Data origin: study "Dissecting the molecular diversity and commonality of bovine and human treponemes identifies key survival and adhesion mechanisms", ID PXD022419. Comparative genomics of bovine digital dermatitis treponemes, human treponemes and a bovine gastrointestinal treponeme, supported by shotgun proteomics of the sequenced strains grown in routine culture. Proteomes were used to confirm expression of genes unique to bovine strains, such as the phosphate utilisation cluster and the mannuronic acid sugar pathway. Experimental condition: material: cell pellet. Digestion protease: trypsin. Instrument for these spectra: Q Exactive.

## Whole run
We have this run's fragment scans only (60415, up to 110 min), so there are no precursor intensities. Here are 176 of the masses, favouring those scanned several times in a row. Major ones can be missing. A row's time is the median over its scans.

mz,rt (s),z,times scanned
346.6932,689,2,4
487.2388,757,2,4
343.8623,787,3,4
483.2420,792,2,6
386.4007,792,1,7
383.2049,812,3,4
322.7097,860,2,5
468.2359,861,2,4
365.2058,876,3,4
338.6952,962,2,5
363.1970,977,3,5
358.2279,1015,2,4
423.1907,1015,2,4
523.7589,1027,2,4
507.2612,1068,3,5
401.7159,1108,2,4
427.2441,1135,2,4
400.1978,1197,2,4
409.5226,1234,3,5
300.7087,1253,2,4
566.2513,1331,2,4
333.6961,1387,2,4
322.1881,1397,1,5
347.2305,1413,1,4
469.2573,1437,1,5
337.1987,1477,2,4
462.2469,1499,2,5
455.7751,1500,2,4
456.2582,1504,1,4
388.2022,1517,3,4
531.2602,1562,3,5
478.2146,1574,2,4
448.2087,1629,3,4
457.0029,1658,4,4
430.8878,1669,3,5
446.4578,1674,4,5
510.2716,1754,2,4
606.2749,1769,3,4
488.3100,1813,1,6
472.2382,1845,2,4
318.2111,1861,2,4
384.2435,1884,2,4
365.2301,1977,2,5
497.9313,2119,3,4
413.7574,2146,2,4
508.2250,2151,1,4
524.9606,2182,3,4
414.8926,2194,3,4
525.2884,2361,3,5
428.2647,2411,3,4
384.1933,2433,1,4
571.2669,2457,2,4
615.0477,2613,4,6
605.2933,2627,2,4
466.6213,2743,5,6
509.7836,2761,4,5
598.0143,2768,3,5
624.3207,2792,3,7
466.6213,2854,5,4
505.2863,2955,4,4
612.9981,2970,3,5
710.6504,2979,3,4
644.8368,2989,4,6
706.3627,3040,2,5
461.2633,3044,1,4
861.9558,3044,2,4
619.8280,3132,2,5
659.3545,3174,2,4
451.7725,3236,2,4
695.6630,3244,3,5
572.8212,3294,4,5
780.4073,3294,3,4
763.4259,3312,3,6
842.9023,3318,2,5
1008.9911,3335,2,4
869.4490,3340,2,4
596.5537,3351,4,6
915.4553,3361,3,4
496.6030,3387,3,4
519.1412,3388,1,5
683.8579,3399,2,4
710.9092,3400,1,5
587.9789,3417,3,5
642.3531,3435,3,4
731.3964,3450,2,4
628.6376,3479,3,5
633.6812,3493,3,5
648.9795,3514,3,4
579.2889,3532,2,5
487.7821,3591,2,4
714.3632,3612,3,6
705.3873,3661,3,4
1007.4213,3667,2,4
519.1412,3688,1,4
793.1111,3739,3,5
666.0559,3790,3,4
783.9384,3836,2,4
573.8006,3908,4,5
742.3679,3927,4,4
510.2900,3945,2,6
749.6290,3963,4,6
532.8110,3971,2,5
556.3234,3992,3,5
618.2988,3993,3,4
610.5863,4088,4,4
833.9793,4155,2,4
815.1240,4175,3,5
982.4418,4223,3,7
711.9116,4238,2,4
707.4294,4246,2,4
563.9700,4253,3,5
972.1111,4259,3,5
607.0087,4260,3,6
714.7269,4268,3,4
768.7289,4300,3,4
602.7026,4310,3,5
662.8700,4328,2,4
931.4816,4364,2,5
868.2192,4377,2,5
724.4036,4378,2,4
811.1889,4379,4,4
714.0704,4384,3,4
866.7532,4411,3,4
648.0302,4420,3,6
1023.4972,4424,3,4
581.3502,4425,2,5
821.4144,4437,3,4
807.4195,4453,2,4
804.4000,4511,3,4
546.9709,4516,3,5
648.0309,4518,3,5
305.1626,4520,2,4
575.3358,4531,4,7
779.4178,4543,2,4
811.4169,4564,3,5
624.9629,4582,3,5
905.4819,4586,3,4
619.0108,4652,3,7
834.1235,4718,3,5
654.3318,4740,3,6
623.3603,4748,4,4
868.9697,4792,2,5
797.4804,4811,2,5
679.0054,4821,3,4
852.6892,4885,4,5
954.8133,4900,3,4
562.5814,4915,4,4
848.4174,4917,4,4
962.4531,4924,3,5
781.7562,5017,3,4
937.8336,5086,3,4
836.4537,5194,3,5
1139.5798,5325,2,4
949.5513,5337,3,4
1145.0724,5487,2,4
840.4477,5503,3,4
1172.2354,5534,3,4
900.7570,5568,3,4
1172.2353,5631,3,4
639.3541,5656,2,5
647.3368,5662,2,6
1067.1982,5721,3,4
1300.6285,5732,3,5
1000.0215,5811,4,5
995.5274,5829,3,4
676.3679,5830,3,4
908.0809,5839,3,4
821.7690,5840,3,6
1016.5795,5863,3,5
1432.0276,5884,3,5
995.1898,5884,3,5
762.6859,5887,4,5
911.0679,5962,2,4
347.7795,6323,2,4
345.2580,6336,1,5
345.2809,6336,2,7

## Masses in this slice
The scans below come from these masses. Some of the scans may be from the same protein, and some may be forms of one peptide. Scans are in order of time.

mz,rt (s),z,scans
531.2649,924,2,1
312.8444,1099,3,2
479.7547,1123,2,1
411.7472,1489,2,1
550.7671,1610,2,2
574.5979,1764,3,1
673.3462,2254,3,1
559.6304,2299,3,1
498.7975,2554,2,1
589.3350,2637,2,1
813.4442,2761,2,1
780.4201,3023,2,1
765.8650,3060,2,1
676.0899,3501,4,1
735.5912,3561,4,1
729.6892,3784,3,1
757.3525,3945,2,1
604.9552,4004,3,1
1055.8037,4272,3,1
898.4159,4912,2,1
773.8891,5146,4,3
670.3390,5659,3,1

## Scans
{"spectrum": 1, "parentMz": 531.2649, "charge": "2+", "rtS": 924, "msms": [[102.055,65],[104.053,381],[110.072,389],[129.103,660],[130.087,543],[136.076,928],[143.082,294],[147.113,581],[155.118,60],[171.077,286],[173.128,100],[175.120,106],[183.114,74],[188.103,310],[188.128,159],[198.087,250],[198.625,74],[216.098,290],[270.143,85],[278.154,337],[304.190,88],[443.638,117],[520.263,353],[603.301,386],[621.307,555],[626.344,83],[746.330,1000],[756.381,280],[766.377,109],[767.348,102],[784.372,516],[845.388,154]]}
Peptide matches: no confident match

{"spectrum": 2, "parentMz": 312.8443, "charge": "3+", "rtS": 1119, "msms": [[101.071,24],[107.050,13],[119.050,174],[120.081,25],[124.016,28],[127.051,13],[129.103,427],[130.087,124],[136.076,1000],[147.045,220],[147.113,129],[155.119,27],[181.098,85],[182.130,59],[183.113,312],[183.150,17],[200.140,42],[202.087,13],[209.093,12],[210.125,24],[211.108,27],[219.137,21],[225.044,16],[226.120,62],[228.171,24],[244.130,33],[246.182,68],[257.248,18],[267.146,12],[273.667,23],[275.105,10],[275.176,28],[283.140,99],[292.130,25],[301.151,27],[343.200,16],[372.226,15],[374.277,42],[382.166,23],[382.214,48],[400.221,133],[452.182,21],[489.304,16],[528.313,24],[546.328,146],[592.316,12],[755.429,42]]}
Peptide matches:
  YQVGDKVK: secure, 99%
Source protein: Cytidylate kinase (rpsA, A0A0B7GP67, Treponema phagedenis)
Fragment assignments: {"101.071": "imm Q", "129.103": "y1-H2O", "130.087": "y1-NH3", "136.076": "imm Y", "147.113": "y1", "228.171": "y2-H2O", "244.130": "int(DK)", "246.182": "y2", "273.667": "y5^2", "275.105": "b2-NH3", "292.130": "b2", "301.151": "int(GDK)", "343.200": "int(DKV)", "374.277": "y3", "400.221": "int(VGDK)", "489.304": "y4", "528.313": "y5-H2O", "546.328": "y5"}

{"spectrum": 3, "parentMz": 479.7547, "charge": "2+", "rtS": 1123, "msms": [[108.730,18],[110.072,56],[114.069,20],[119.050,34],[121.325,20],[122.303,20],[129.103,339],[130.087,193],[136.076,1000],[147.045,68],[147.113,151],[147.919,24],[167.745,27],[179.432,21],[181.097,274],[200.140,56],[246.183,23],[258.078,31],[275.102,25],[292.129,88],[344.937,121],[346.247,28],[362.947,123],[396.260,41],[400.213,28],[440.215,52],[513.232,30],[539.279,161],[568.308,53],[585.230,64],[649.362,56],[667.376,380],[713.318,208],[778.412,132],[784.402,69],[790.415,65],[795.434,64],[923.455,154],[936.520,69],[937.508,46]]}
Against scan 2, the neutral mass is about 21.98 Da heavier. Shared peaks include that scan's b2, y1 and y2. Shifted by that mass: that scan's y5 to 568.308.
Peptide matches:
  YQVGDKVK plus a sodium ion in place of a proton (+21.982 Da), site not determined: probable, 90%
Source protein: Cytidylate kinase (rpsA, A0A0B7GP67, Treponema phagedenis)
Fragment assignments: {"129.103": "y1-H2O", "130.087": "y1-NH3", "136.076": "imm Y", "147.113": "y1", "246.183": "y2", "275.102": "b2-NH3", "292.129": "b2", "568.308": "y5", "585.230": "b5", "649.362": "y6-H2O", "667.376": "y6", "713.318": "b6", "778.412": "y7-NH3", "795.434": "y7"}

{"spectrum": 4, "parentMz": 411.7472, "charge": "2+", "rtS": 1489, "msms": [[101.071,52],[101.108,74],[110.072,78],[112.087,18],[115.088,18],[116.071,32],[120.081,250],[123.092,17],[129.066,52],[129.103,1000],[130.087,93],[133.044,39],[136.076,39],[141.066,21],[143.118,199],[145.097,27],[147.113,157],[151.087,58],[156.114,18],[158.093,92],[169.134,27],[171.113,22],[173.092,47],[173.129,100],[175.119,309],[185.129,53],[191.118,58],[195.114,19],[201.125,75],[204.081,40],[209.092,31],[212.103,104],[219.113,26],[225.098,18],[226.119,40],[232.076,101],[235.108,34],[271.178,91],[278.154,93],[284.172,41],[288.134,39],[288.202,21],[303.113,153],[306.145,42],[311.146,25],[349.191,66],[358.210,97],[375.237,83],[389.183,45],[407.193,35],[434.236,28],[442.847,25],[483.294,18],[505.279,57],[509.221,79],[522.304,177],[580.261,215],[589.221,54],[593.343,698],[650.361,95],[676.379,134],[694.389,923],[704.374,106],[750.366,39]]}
Peptide matches:
  KTAFSIR: secure, 99%
Source protein: Cytidylate kinase (rpsA, A0A0B7GP67, Treponema phagedenis)
Fragment assignments: {"101.108": "a1", "112.087": "imm R-NH3", "120.081": "imm F", "145.097": "int(TA-CO)", "158.093": "y1-NH3", "173.092": "int(TA)", "173.129": "int(SI-CO)", "175.119": "y1", "191.118": "int(AF-CO)", "201.125": "int(SI)", "219.113": "int(AF)", "235.108": "int(FS)", "271.178": "y2-NH3", "288.134": "int(AFS-H2O)", "288.202": "y2", "306.145": "int(AFS)", "358.210": "y3-NH3", "375.237": "y3", "407.193": "int(TAFS)", "505.279": "y4-NH3", "522.304": "y4", "593.343": "y5", "676.379": "y6-H2O", "694.389": "y6"}
Probably co-isolated: AGIAC[+57.0215]AMK, 2+, precursor 411.21. Ions: b2 129.066, y1 147.113, y2 278.154, y3 349.191, y4 509.221, y5 580.261, y7 750.366

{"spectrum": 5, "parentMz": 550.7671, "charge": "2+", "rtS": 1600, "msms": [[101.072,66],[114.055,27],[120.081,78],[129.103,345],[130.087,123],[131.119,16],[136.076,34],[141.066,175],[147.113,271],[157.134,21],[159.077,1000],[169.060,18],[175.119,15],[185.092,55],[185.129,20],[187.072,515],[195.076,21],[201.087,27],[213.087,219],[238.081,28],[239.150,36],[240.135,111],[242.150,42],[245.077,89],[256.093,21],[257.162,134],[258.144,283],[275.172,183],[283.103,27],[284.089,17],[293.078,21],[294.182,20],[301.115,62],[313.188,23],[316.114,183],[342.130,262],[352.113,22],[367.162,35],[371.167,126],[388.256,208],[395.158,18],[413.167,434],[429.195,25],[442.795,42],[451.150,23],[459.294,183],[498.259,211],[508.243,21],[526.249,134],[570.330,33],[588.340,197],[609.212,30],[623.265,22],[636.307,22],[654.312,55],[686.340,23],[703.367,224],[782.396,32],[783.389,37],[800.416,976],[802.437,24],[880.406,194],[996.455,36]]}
Peptide matches:
  DANPDEALQK: secure, 99%
Source protein: Cytidylate kinase (rpsA, A0A0B7GP67, Treponema phagedenis)
Fragment assignments: {"101.072": "imm Q", "129.103": "y1-H2O", "130.087": "y1-NH3", "147.113": "y1", "157.134": "int(AL-CO)", "159.077": "a2", "169.060": "b2-H2O", "185.092": "int(PD-CO)", "185.129": "int(AL)", "187.072": "b2", "201.087": "int(EA)", "213.087": "int(PD)", "242.150": "int(LQ)", "245.077": "int(DE)", "257.162": "y2-H2O", "258.144": "y2-NH3", "275.172": "y2", "283.103": "b3-H2O", "284.089": "b3-NH3", "301.115": "b3", "313.188": "int(ALQ)", "316.114": "int(DEA)", "342.130": "int(PDE)", "388.256": "y3", "413.167": "int(PDEA)", "459.294": "y4", "526.249": "int(PDEAL)", "570.330": "y5-H2O", "588.340": "y5", "654.312": "int(PDEALQ)", "686.340": "y6-NH3", "703.367": "y6", "783.389": "y7-NH3", "800.416": "y7"}

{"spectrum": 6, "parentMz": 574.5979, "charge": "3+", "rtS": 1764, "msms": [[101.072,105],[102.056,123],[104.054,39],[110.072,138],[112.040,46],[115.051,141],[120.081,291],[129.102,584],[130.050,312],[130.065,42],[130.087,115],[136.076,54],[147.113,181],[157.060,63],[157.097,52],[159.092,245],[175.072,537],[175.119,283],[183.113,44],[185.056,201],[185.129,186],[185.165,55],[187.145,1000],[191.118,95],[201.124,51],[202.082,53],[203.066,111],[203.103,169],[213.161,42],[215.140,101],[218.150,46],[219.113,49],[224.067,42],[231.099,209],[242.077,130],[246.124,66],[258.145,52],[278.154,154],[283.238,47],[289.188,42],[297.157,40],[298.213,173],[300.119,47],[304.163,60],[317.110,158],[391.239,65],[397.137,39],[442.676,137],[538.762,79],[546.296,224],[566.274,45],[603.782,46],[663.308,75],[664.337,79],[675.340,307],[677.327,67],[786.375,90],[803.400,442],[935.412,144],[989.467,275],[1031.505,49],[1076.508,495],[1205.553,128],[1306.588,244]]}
Peptide matches:
  DSGGVTESWQENKER: secure, 99%
Source protein: PTS system N-acetylmuramic acid-specific EIIBC component (FUT82_04560, A0A0B7GU05, Treponema phagedenis)
Fragment assignments: {"101.072": "imm Q", "102.056": "imm E", "115.051": "int(GG)", "129.102": "int(GV-CO)", "157.097": "int(GV)", "159.092": "imm W", "175.072": "a2", "175.119": "y1", "183.113": "int(VT-H2O)", "185.056": "b2-H2O", "201.124": "int(VT)", "202.082": "int(SGG)", "203.066": "b2", "203.103": "int(TE-CO)", "231.099": "int(TE)", "242.077": "b3-H2O", "258.145": "int(KE)", "304.163": "y2", "317.110": "b4", "538.762": "y8^2", "546.296": "y4", "675.340": "y5", "786.375": "y6-NH3", "803.400": "y6", "989.467": "y7", "1076.508": "y8", "1205.553": "y9", "1306.588": "y10"}

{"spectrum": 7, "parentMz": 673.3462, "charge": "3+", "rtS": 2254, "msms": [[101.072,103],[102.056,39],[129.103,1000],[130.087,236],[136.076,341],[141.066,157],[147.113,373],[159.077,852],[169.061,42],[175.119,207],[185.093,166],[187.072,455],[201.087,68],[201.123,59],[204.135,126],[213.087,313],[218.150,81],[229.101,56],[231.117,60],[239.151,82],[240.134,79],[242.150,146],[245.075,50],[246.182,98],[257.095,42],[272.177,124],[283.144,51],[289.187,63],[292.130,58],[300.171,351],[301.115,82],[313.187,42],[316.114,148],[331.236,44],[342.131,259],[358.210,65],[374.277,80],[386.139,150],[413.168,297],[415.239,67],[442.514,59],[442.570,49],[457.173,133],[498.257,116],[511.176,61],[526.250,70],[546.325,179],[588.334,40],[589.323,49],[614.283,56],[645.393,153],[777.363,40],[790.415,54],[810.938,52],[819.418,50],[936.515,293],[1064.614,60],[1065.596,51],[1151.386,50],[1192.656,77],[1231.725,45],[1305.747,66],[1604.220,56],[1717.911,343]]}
Against scan 5, the neutral mass is about 917.50 Da heavier. Shared peaks include that scan's b2, b3 and y1. Moved by the same mass: scan 5's y2 to 1192.656 (y10 here), y3 to 1305.747 (y11 here), y7 to 1717.911 (y15 here).
Peptide matches:
  DANPDEALQKYQVGDKVK: secure, 99%
Source protein: Cytidylate kinase (rpsA, A0A0B7GP67, Treponema phagedenis)
Fragment assignments: {"101.072": "imm Q", "102.056": "imm E", "129.103": "y1-H2O", "130.087": "y1-NH3", "136.076": "imm Y", "147.113": "y1", "159.077": "a2", "169.061": "b2-H2O", "185.093": "int(PD-CO)", "187.072": "b2", "201.087": "int(EA)", "213.087": "int(PD)", "242.150": "int(LQ)", "245.075": "int(DE)", "246.182": "y2", "292.130": "int(YQ)", "301.115": "b3", "313.187": "int(ALQ)", "316.114": "int(DEA)", "342.131": "int(PDE)", "374.277": "y3", "413.168": "int(PDEA)", "526.250": "int(PDEAL)", "546.325": "y5", "588.334": "y10-NH3^2", "614.283": "b11-H2O^2", "645.393": "y6", "810.938": "y14^2", "936.515": "y8", "1064.614": "y9", "1192.656": "y10", "1305.747": "y11", "1717.911": "y15"}

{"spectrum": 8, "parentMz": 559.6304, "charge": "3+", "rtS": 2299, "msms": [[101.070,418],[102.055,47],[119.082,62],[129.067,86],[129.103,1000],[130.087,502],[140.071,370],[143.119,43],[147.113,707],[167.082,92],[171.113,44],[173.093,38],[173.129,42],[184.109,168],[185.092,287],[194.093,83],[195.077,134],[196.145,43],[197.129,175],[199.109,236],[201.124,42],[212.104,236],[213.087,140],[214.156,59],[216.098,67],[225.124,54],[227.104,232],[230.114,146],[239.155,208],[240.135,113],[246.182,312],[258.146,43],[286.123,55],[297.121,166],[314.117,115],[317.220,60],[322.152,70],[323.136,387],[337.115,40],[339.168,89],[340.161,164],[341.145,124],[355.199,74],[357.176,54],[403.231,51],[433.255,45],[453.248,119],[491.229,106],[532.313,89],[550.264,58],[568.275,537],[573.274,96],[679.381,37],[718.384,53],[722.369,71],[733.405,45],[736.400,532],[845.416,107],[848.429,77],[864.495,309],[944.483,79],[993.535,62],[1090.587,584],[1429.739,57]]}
Peptide matches:
  TAYILGAGPC[+57.0215]LENAVK: favoured, 70%
Source protein: 6-hydroxymethylpterin diphosphokinase MptE-like domain-containing protein (TPE_2598, S5ZX94, Treponema pedis), if the peptide is right
Fragment assignments: {"102.055": "imm E", "129.103": "y1-H2O", "130.087": "y1-NH3", "147.113": "y1", "173.093": "b2", "246.182": "y2", "317.220": "y3"}

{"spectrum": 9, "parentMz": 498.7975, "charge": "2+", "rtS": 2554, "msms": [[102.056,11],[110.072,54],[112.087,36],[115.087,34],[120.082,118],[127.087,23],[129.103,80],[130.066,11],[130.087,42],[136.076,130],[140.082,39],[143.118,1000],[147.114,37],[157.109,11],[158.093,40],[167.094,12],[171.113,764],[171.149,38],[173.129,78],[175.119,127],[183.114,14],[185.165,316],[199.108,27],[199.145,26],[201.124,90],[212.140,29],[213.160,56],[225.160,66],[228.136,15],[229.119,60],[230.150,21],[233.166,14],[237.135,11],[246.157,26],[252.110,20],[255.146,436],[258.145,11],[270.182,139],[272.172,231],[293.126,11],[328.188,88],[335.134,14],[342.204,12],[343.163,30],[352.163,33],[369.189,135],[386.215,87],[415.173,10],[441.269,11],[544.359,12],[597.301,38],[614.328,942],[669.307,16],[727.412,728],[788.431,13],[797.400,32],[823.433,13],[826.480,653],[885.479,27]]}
Peptide matches:
  AVVIDINPR: secure, 99%
Source protein: Cytidylate kinase (rpsA, A0A0B7GP67, Treponema phagedenis)
Fragment assignments: {"112.087": "imm R-NH3", "143.118": "a2", "157.109": "y1-H2O", "158.093": "y1-NH3", "171.113": "b2", "171.149": "int(VV-CO)", "175.119": "y1", "185.165": "int(VI-CO)", "199.145": "int(VV)", "201.124": "int(ID-CO)", "213.160": "int(VI)", "228.136": "int(IN)", "229.119": "int(ID)", "255.146": "y2-NH3", "270.182": "b3", "272.172": "y2", "328.188": "int(VID)", "342.204": "int(IDI)", "343.163": "int(DIN)", "369.189": "y3-NH3", "386.215": "y3", "441.269": "int(VIDI)", "597.301": "y5-NH3", "614.328": "y5", "727.412": "y6", "826.480": "y7"}
Probably co-isolated: YGGHLPNSIGIPEDQLRK, 4+, precursor 499.27. Ions: y1 147.114, b4 415.173, y4 544.359, y6 788.431, y7 885.479

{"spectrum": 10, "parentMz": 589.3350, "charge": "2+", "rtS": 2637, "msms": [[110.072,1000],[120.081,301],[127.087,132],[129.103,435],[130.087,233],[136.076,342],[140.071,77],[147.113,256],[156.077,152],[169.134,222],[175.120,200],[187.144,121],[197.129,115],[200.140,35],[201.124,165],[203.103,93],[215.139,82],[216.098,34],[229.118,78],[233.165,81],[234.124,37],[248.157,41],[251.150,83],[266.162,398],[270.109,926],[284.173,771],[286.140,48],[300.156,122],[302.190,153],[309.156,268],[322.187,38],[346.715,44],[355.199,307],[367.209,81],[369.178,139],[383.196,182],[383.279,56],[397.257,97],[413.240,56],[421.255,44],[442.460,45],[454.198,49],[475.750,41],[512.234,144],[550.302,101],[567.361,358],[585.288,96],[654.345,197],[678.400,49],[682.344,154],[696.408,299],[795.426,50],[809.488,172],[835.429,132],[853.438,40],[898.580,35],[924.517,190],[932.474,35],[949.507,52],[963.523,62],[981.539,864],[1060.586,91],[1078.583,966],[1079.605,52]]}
Peptide matches:
  VPGDIEGLIHK: secure, 99%
Source protein: Cytidylate kinase (rpsA, A0A0B7GP67, Treponema phagedenis)
Fragment assignments: {"110.072": "imm H", "129.103": "y1-H2O", "130.087": "y1-NH3", "147.113": "y1", "169.134": "a2", "197.129": "b2", "201.124": "int(DI-CO)", "229.118": "int(DI)", "251.150": "int(IH)", "266.162": "y2-H2O", "270.109": "int(PGD)", "284.173": "y2", "286.140": "int(GDI)", "300.156": "int(IEG)", "369.178": "b4", "383.196": "int(PGDI)", "397.257": "y3", "413.240": "int(IEGL)", "421.255": "int(GLIH)", "512.234": "int(PGDIE)", "567.361": "y5", "678.400": "y6-H2O", "696.408": "y6", "809.488": "y7", "924.517": "y8", "963.523": "y9-H2O", "981.539": "y9", "1060.586": "y10-H2O", "1078.583": "y10"}

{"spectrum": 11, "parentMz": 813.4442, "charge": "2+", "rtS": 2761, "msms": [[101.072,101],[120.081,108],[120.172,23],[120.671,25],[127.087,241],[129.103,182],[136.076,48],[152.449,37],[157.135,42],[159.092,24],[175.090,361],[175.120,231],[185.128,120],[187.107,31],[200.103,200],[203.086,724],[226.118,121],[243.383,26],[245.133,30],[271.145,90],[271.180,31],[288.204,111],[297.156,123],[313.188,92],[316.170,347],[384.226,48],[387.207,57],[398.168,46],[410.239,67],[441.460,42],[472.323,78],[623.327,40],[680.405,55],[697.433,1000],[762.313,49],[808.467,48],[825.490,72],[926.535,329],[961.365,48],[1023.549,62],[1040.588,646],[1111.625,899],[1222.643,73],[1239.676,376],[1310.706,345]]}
Peptide matches: unassigned

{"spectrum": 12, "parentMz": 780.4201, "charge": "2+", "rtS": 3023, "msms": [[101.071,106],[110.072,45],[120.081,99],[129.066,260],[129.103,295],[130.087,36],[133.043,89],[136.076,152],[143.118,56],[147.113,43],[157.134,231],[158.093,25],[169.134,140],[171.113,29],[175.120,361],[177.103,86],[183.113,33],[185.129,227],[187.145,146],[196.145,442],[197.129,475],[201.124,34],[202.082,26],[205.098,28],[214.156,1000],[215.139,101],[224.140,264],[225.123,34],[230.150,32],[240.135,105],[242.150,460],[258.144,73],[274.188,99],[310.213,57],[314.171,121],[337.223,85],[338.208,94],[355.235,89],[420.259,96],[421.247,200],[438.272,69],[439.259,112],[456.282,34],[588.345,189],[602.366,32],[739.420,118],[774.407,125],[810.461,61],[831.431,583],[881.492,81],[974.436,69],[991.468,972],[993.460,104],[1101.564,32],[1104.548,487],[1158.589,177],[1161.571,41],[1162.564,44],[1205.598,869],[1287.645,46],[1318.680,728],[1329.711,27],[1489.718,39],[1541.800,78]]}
Peptide matches:
  QIITLC[+57.0215]GGESNLVR: secure, 99%
Source protein: PTS system N-acetylmuramic acid-specific EIIBC component (FUT82_04560, A0A0B7GU05, Treponema phagedenis)
Fragment assignments: {"101.071": "a1", "133.043": "imm C(cam)", "158.093": "y1-NH3", "175.120": "y1", "187.145": "int(IT-CO)", "197.129": "int(IT-H2O)", "202.082": "int(SN)", "214.156": "a2", "215.139": "int(IT)", "224.140": "b2-H2O", "225.123": "b2-NH3", "242.150": "b2", "274.188": "y2", "337.223": "b3-H2O", "338.208": "b3-NH3", "355.235": "b3", "438.272": "b4-H2O", "439.259": "b4-NH3", "456.282": "b4", "588.345": "y5", "774.407": "y7", "831.431": "y8", "974.436": "y9-NH3", "991.468": "y9", "1104.548": "y10", "1205.598": "y11", "1318.680": "y12"}
Probably co-isolated: AIEVATGVLSNEGGYAAHASVVAR, 3+, precursor 781.41. Ions: b2 185.129, b3 314.171, y6 602.366, y7 739.420, y8 810.461, y9 881.492, y13 1287.645

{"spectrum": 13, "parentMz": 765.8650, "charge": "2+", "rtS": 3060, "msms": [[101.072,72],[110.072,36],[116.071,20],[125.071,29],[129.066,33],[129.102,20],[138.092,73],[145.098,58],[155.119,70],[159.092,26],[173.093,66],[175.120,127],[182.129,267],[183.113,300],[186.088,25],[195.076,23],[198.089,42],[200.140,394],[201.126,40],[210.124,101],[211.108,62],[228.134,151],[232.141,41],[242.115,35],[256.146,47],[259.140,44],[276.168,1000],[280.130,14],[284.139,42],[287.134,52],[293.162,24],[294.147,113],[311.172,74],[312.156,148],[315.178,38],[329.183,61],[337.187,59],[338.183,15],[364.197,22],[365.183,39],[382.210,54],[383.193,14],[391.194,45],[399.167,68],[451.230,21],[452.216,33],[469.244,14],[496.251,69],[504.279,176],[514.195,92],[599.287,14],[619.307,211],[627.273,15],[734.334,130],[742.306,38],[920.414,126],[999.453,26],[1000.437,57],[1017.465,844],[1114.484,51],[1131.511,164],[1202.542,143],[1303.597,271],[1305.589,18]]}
Peptide matches:
  QVTANPWDDIDTR: secure, 99%
Source protein: Cytidylate kinase (rpsA, A0A0B7GP67, Treponema phagedenis)
Fragment assignments: {"101.072": "a1", "145.098": "int(TA-CO)", "159.092": "imm W", "173.093": "int(TA)", "175.120": "y1", "183.113": "int(VT-H2O)", "186.088": "int(AN)", "200.140": "a2", "201.126": "int(VT)", "210.124": "b2-H2O", "211.108": "b2-NH3", "228.134": "b2", "256.146": "int(PW-CO)", "259.140": "y2-NH3", "276.168": "y2", "284.139": "int(PW)", "287.134": "int(TAN)", "311.172": "b3-H2O", "312.156": "b3-NH3", "329.183": "b3", "382.210": "b4-H2O", "383.193": "b4-NH3", "391.194": "y3", "399.167": "int(PWD)", "496.251": "b5-H2O", "504.279": "y4", "514.195": "int(PWDD)", "619.307": "y5", "734.334": "y6", "742.306": "int(PWDDID)", "920.414": "y7", "999.453": "y8-H2O", "1000.437": "y8-NH3", "1017.465": "y8", "1114.484": "y9-NH3", "1131.511": "y9", "1202.542": "y10", "1303.597": "y11"}

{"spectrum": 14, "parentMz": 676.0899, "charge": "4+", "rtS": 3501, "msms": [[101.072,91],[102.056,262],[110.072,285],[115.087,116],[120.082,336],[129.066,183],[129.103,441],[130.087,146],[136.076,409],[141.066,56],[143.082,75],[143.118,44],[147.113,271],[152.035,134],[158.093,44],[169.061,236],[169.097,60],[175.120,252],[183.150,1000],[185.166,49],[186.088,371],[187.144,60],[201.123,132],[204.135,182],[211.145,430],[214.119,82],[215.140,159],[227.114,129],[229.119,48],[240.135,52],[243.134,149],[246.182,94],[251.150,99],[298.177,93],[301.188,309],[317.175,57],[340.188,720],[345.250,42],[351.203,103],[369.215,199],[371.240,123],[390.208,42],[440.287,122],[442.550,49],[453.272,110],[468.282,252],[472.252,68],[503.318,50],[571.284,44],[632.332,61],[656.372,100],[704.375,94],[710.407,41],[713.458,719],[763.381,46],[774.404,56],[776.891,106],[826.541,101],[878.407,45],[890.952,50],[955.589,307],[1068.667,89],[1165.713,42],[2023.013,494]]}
Peptide matches: no reliable match
Several fragments fit a peptide of similar m/z: GQPIEIPLSAVVK, 2+, precursor 675.90. Ions: y1 147.113, b2 186.088, y2 246.182, y3 345.250, y5 503.318, y7 713.458, y8 826.541, y9 955.589, y10 1068.667, y11 1165.713

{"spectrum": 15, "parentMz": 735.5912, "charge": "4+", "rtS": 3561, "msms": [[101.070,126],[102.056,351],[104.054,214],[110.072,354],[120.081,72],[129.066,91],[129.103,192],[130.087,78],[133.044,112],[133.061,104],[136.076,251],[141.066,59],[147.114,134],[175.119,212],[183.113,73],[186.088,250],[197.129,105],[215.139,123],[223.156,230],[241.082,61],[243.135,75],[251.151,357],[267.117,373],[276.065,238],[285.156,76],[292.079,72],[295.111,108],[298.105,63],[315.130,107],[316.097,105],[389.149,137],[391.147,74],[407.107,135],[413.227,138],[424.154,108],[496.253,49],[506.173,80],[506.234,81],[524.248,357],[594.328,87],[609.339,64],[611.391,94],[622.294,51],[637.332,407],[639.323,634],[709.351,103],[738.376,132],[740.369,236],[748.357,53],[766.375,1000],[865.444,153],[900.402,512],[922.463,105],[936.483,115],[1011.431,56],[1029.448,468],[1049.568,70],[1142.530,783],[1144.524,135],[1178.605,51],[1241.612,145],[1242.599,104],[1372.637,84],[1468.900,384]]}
Peptide matches:
  HLGSELEVGQEIDC[+57.0215]MVIEC[+57.0215]TPETHR: secure, 99%
Source protein: Cytidylate kinase (rpsA, A0A0B7GP67, Treponema phagedenis)
Fragment assignments: {"101.070": "imm Q", "102.056": "imm E", "104.054": "imm M", "110.072": "imm H", "133.044": "imm C(cam)", "175.119": "y1", "186.088": "int(GQ)", "215.139": "int(EL-CO)", "223.156": "a2", "243.135": "int(EL)", "251.151": "b2", "276.065": "int(DC[+57.0215])", "285.156": "int(VGQ)", "292.079": "int(C[+57.0215]M)", "315.130": "int(GQE)", "389.149": "int(IDC[+57.0215])", "391.147": "int(C[+57.0215]MV)", "407.107": "int(DC[+57.0215]M)", "413.227": "y3", "496.253": "a5", "506.173": "int(DC[+57.0215]MV)", "506.234": "b5-H2O", "524.248": "b5", "609.339": "a6", "622.294": "y5-NH3", "637.332": "b6", "639.323": "y5", "738.376": "a7", "740.369": "y6", "748.357": "b7-H2O", "766.375": "b7", "865.444": "b8", "900.402": "y7", "922.463": "b9", "1011.431": "y8-H2O", "1029.448": "y8", "1142.530": "y9", "1372.637": "y11"}

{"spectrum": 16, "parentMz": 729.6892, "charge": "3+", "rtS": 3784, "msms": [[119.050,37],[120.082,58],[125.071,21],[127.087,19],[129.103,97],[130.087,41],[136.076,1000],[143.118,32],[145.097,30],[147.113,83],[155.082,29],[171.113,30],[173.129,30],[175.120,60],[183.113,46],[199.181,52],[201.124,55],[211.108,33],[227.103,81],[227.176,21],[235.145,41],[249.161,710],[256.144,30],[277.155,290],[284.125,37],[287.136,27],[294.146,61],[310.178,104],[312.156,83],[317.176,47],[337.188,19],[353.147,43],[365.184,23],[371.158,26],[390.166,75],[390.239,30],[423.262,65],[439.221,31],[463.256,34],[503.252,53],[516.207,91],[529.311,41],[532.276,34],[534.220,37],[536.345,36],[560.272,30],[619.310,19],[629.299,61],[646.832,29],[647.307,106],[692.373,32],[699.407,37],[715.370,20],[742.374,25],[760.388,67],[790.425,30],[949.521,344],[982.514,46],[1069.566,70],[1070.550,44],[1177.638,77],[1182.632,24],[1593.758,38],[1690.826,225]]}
Peptide matches:
  [-17.0265]-QVTANPWDDIDTRYPVGTR: secure, 99%
Source protein: Cytidylate kinase (rpsA, A0A0B7GP67, Treponema phagedenis)
Fragment assignments: {"136.076": "imm Y", "175.120": "y1", "183.113": "a2", "211.108": "b2", "287.136": "int(TAN)", "294.146": "b3-H2O", "312.156": "b3", "365.184": "b4-H2O", "529.311": "y5", "646.832": "y11^2", "692.373": "y6", "949.521": "y8", "1177.638": "y10", "1593.758": "y13", "1690.826": "y14"}
Probably co-isolated: YLLSGPEYLIYK, 2+, precursor 729.90. Ions: y1 147.113, b2 277.155, y2 310.178, b3 390.239, y3 423.262, y4 536.345, y5 699.407, b7 760.388, y9 1069.566

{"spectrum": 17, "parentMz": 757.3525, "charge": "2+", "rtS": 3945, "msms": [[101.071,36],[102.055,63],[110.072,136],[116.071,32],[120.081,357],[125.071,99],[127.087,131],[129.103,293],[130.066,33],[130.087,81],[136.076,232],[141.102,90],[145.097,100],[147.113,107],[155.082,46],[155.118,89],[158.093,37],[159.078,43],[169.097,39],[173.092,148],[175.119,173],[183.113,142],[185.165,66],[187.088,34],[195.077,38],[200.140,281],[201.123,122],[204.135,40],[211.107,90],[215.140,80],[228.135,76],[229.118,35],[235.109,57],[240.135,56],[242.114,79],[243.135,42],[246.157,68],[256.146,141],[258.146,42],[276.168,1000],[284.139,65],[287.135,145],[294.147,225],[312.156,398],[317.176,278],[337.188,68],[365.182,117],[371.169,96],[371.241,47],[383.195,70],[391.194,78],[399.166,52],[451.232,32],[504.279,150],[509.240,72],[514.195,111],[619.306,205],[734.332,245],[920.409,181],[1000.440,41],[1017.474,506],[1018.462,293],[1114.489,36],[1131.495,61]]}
Against scan 13, the neutral mass is about 17.03 Da lighter. Recurring here: scan 13's y1, y2, y3, y4, y5, y6, y7 and y8. Shifted by that mass: that scan's b2 to 211.107, b3 to 312.156.
Peptide matches:
  [-17.0265]-QVTANPWDDIDTR: secure, 99%
Source protein: Cytidylate kinase (rpsA, A0A0B7GP67, Treponema phagedenis)
Fragment assignments: {"101.071": "imm Q", "145.097": "int(TA-CO)", "155.082": "int(TA-H2O)", "158.093": "y1-NH3", "173.092": "int(TA)", "175.119": "y1", "183.113": "a2", "201.123": "int(VT)", "211.107": "b2", "229.118": "int(DI)", "256.146": "int(PW-CO)", "276.168": "y2", "284.139": "int(PW)", "287.135": "int(TAN)", "294.147": "b3-H2O", "312.156": "b3", "365.182": "b4-H2O", "383.195": "b4", "391.194": "y3", "399.166": "int(PWD)", "504.279": "y4", "509.240": "y8^2", "514.195": "int(PWDD)", "619.306": "y5", "734.332": "y6", "920.409": "y7", "1000.440": "y8-NH3", "1017.474": "y8", "1114.489": "y9-NH3"}

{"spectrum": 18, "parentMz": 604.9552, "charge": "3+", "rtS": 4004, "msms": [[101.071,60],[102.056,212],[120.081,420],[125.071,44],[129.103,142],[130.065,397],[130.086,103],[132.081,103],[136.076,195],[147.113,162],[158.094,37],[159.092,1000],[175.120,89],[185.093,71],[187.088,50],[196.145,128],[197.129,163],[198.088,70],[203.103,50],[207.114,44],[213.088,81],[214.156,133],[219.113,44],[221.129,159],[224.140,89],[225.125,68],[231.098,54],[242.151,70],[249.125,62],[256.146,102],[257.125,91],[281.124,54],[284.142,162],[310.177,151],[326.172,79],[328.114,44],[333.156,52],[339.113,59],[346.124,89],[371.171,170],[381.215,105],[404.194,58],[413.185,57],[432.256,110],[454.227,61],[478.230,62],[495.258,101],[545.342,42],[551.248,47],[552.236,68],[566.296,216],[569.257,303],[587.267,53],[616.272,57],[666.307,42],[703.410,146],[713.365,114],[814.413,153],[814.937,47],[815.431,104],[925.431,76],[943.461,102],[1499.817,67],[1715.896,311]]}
Peptide matches:
  QLTEDPWETFANAYK: secure, 99%
Source protein: Cytidylate kinase (rpsA, A0A0B7GP67, Treponema phagedenis)
Fragment assignments: {"101.071": "a1", "102.056": "imm E", "120.081": "imm F", "129.103": "y1-H2O", "130.086": "y1-NH3", "136.076": "imm Y", "147.113": "y1", "159.092": "imm W", "185.093": "int(DP-CO)", "203.103": "int(TE-CO)", "213.088": "int(DP)", "214.156": "a2", "219.113": "int(FA)", "221.129": "int(TF-CO)", "224.140": "b2-H2O", "225.125": "b2-NH3", "231.098": "int(TE)", "242.151": "b2", "249.125": "int(TF)", "256.146": "int(PW-CO)", "257.125": "int(ANA)", "284.142": "int(PW)", "310.177": "y2", "326.172": "b3-NH3", "328.114": "int(TED-H2O)", "333.156": "int(FAN)", "346.124": "int(TED)", "381.215": "y3", "404.194": "int(FANA)", "413.185": "int(PWE)", "454.227": "b4-H2O", "478.230": "y4-NH3", "495.258": "y4", "566.296": "y5", "569.257": "b5-H2O", "587.267": "b5", "666.307": "b6-H2O", "713.365": "y6", "814.413": "y7", "943.461": "y8"}

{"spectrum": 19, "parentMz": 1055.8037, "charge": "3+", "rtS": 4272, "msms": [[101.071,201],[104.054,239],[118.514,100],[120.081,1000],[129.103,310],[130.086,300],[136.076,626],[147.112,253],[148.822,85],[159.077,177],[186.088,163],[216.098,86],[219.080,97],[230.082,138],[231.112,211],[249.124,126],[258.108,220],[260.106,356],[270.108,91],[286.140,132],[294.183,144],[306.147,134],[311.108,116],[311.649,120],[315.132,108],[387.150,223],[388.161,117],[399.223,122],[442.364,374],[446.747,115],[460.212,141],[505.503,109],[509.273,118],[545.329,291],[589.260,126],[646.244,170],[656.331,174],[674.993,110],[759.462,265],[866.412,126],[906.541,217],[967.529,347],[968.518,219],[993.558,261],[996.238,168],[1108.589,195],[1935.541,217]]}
Peptide matches:
  MQQEEISQYM[+15.9949]ASGQEDDADSFTLGDLLK: probable, 90%
Source protein: Cytidylate kinase (rpsA, A0A0B7GP67, Treponema phagedenis)
Fragment assignments: {"101.071": "imm Q", "104.054": "imm M", "120.081": "imm F", "129.103": "y1-H2O", "130.086": "y1-NH3", "136.076": "imm Y", "147.112": "y1", "159.077": "int(AS)", "186.088": "int(GQ)", "216.098": "int(SQ)", "219.080": "int(M[+15.9949]A)", "231.112": "int(FT-H2O)", "249.124": "int(FT)", "258.108": "int(QE)", "260.106": "b2", "286.140": "int(LGD)", "311.108": "int(YM[+15.9949])", "315.132": "int(GQE)", "387.150": "int(QEE)", "388.161": "b3", "399.223": "int(LGDL)", "545.329": "y5", "646.244": "b5", "759.462": "y7", "906.541": "y8", "993.558": "y9", "1108.589": "y10"}

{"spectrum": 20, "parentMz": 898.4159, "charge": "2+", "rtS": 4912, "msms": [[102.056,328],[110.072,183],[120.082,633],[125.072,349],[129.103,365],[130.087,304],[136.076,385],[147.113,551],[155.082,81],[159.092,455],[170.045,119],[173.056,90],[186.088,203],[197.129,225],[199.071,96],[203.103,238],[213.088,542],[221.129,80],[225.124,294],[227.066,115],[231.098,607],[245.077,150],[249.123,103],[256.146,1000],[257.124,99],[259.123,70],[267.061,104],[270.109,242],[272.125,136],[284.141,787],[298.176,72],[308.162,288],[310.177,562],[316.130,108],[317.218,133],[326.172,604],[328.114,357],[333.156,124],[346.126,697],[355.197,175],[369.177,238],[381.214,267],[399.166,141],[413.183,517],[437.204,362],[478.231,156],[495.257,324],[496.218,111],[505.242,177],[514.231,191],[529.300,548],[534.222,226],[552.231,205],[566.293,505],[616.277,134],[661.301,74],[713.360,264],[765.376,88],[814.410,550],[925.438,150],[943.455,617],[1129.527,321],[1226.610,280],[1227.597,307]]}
Relative to scan 18, the neutral mass is about 17.03 Da lighter. Recurring here: that scan's y1, y2, y3, y4, y5, y6, y7 and y8. Shifted by that mass: that scan's b2 to 225.124.
Peptide matches:
  [-17.0265]-QLTEDPWETFANAYK: secure, 99%
Source protein: Cytidylate kinase (rpsA, A0A0B7GP67, Treponema phagedenis)
Fragment assignments: {"102.056": "imm E", "120.082": "imm F", "129.103": "y1-H2O", "130.087": "y1-NH3", "136.076": "imm Y", "147.113": "y1", "159.092": "imm W", "186.088": "int(AN)", "197.129": "a2", "203.103": "int(TE-CO)", "213.088": "int(DP)", "221.129": "int(TF-CO)", "225.124": "b2", "227.066": "int(ED-H2O)", "231.098": "int(TE)", "245.077": "int(ED)", "249.123": "int(TF)", "256.146": "int(PW-CO)", "257.124": "int(ANA)", "284.141": "int(PW)", "298.176": "a3", "308.162": "b3-H2O", "310.177": "y2", "316.130": "int(WE)", "326.172": "b3", "328.114": "int(TED-H2O)", "333.156": "int(FAN)", "346.126": "int(TED)", "381.214": "y3", "399.166": "int(DPW)", "413.183": "int(PWE)", "437.204": "b4-H2O", "478.231": "y4-NH3", "495.257": "y4", "514.231": "int(PWET)", "552.231": "b5-H2O", "566.293": "y5", "661.301": "int(PWETF)", "713.360": "y6", "814.410": "y7", "925.438": "y8-H2O", "943.455": "y8", "1129.527": "y9"}

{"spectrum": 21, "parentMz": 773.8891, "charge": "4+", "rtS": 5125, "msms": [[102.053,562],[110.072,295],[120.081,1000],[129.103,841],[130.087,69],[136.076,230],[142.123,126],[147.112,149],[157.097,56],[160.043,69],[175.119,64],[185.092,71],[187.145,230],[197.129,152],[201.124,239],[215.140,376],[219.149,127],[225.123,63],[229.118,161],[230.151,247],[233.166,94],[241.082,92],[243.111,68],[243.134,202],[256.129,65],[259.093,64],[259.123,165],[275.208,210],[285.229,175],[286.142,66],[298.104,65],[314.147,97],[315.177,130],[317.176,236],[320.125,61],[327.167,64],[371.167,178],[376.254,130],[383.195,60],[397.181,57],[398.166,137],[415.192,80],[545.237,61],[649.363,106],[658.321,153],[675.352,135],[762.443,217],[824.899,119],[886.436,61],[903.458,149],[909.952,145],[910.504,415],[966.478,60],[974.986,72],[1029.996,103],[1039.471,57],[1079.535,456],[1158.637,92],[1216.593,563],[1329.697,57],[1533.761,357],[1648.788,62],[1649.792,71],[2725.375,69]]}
Peptide matches:
  ITNAGAFVELEEGIDGFLHSDDISWTKK: secure, 99%
Source protein: Cytidylate kinase (rpsA, A0A0B7GP67, Treponema phagedenis)
Fragment assignments: {"102.053": "imm E", "110.072": "imm H", "120.081": "imm F", "129.103": "y1-H2O", "130.087": "y1-NH3", "147.112": "y1", "187.145": "a2", "197.129": "b2-H2O", "201.124": "int(IS)", "215.140": "b2", "225.123": "int(EL-H2O)", "229.118": "int(VE)", "230.151": "int(TK)", "241.082": "int(EE-H2O)", "243.134": "int(EL)", "259.093": "int(EE)", "275.208": "y2", "314.147": "int(NAGA)", "320.125": "int(DGF)", "376.254": "y3", "383.195": "b4-NH3", "649.363": "y5", "658.321": "b7-NH3", "675.352": "b7", "762.443": "y6", "824.899": "y14^2", "886.436": "b9-NH3", "903.458": "b9", "909.952": "y16^2", "1029.996": "y18-H2O^2", "1079.535": "y9", "1216.593": "y10", "1533.761": "y13", "1648.788": "y14", "1649.792": "y14+i"}

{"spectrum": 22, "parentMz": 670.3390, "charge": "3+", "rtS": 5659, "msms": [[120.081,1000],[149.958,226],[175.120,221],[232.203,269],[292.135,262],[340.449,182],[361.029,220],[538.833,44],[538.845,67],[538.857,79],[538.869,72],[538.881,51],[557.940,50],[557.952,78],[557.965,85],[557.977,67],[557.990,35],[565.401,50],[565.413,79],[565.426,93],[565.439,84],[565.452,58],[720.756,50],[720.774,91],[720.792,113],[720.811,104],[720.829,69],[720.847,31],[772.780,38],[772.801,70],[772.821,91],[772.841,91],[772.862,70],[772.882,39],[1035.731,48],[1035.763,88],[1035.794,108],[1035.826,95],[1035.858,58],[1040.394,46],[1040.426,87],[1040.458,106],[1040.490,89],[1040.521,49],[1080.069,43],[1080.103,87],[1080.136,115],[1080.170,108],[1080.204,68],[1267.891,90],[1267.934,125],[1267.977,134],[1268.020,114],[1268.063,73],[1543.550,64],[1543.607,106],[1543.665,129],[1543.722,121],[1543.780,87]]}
Peptide matches: no peptide assigned

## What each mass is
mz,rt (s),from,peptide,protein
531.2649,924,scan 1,no label,-
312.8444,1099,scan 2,YQVGDKVK,rpsA
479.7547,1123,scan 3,YQVGDKVK + a sodium ion in place of a proton (+21.982 Da) (site open),rpsA
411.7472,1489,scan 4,KTAFSIR,rpsA
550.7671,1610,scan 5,DANPDEALQK,rpsA
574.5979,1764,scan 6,DSGGVTESWQENKER,PTS system N-acetylmuramic acid-specific EIIBC component (A0A0B7GU05)
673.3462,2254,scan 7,DANPDEALQKYQVGDKVK,rpsA
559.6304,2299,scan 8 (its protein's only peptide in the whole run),TAYILGAGPC[+57.0215]LENAVK (uncertain),"6-hydroxymethylpterin diphosphokinase MptE-like domain-containing protein (S5ZX94), if the peptide is right (rests on one peptide)"
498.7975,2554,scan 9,AVVIDINPR,rpsA
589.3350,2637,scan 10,VPGDIEGLIHK,rpsA
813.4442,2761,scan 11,no label,-
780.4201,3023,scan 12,QIITLC[+57.0215]GGESNLVR,PTS system N-acetylmuramic acid-specific EIIBC component (A0A0B7GU05)
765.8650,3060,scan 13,QVTANPWDDIDTR,rpsA
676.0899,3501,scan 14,no label,-
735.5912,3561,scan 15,HLGSELEVGQEIDC[+57.0215]MVIEC[+57.0215]TPETHR,rpsA
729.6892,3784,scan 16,[-17.0265]-QVTANPWDDIDTRYPVGTR,rpsA
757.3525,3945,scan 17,[-17.0265]-QVTANPWDDIDTR,rpsA
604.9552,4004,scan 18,QLTEDPWETFANAYK,rpsA
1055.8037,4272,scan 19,MQQEEISQYM[+15.9949]ASGQEDDADSFTLGDLLK,rpsA
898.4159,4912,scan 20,[-17.0265]-QLTEDPWETFANAYK,rpsA
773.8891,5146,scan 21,ITNAGAFVELEEGIDGFLHSDDISWTKK,rpsA
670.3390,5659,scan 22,no label,-

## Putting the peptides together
- Scans 2, 3, 4, 5, 7, 9, 10, 13, 15, 16, 17, 18, 19, 20 and 21: 12 peptides of Cytidylate kinase (rpsA, A0A0B7GP67, Treponema phagedenis). These scans cover residues 590-608, 616-643, 646-670, 677-691, 712-722, 730-756, 759-765 and 771-798 of its 803 residues.
- Scans 6 and 12: 2 peptides of PTS system N-acetylmuramic acid-specific EIIBC component (FUT82_04560, A0A0B7GU05, Treponema phagedenis). These scans cover residues 9-22 and 84-98 of its 473 residues.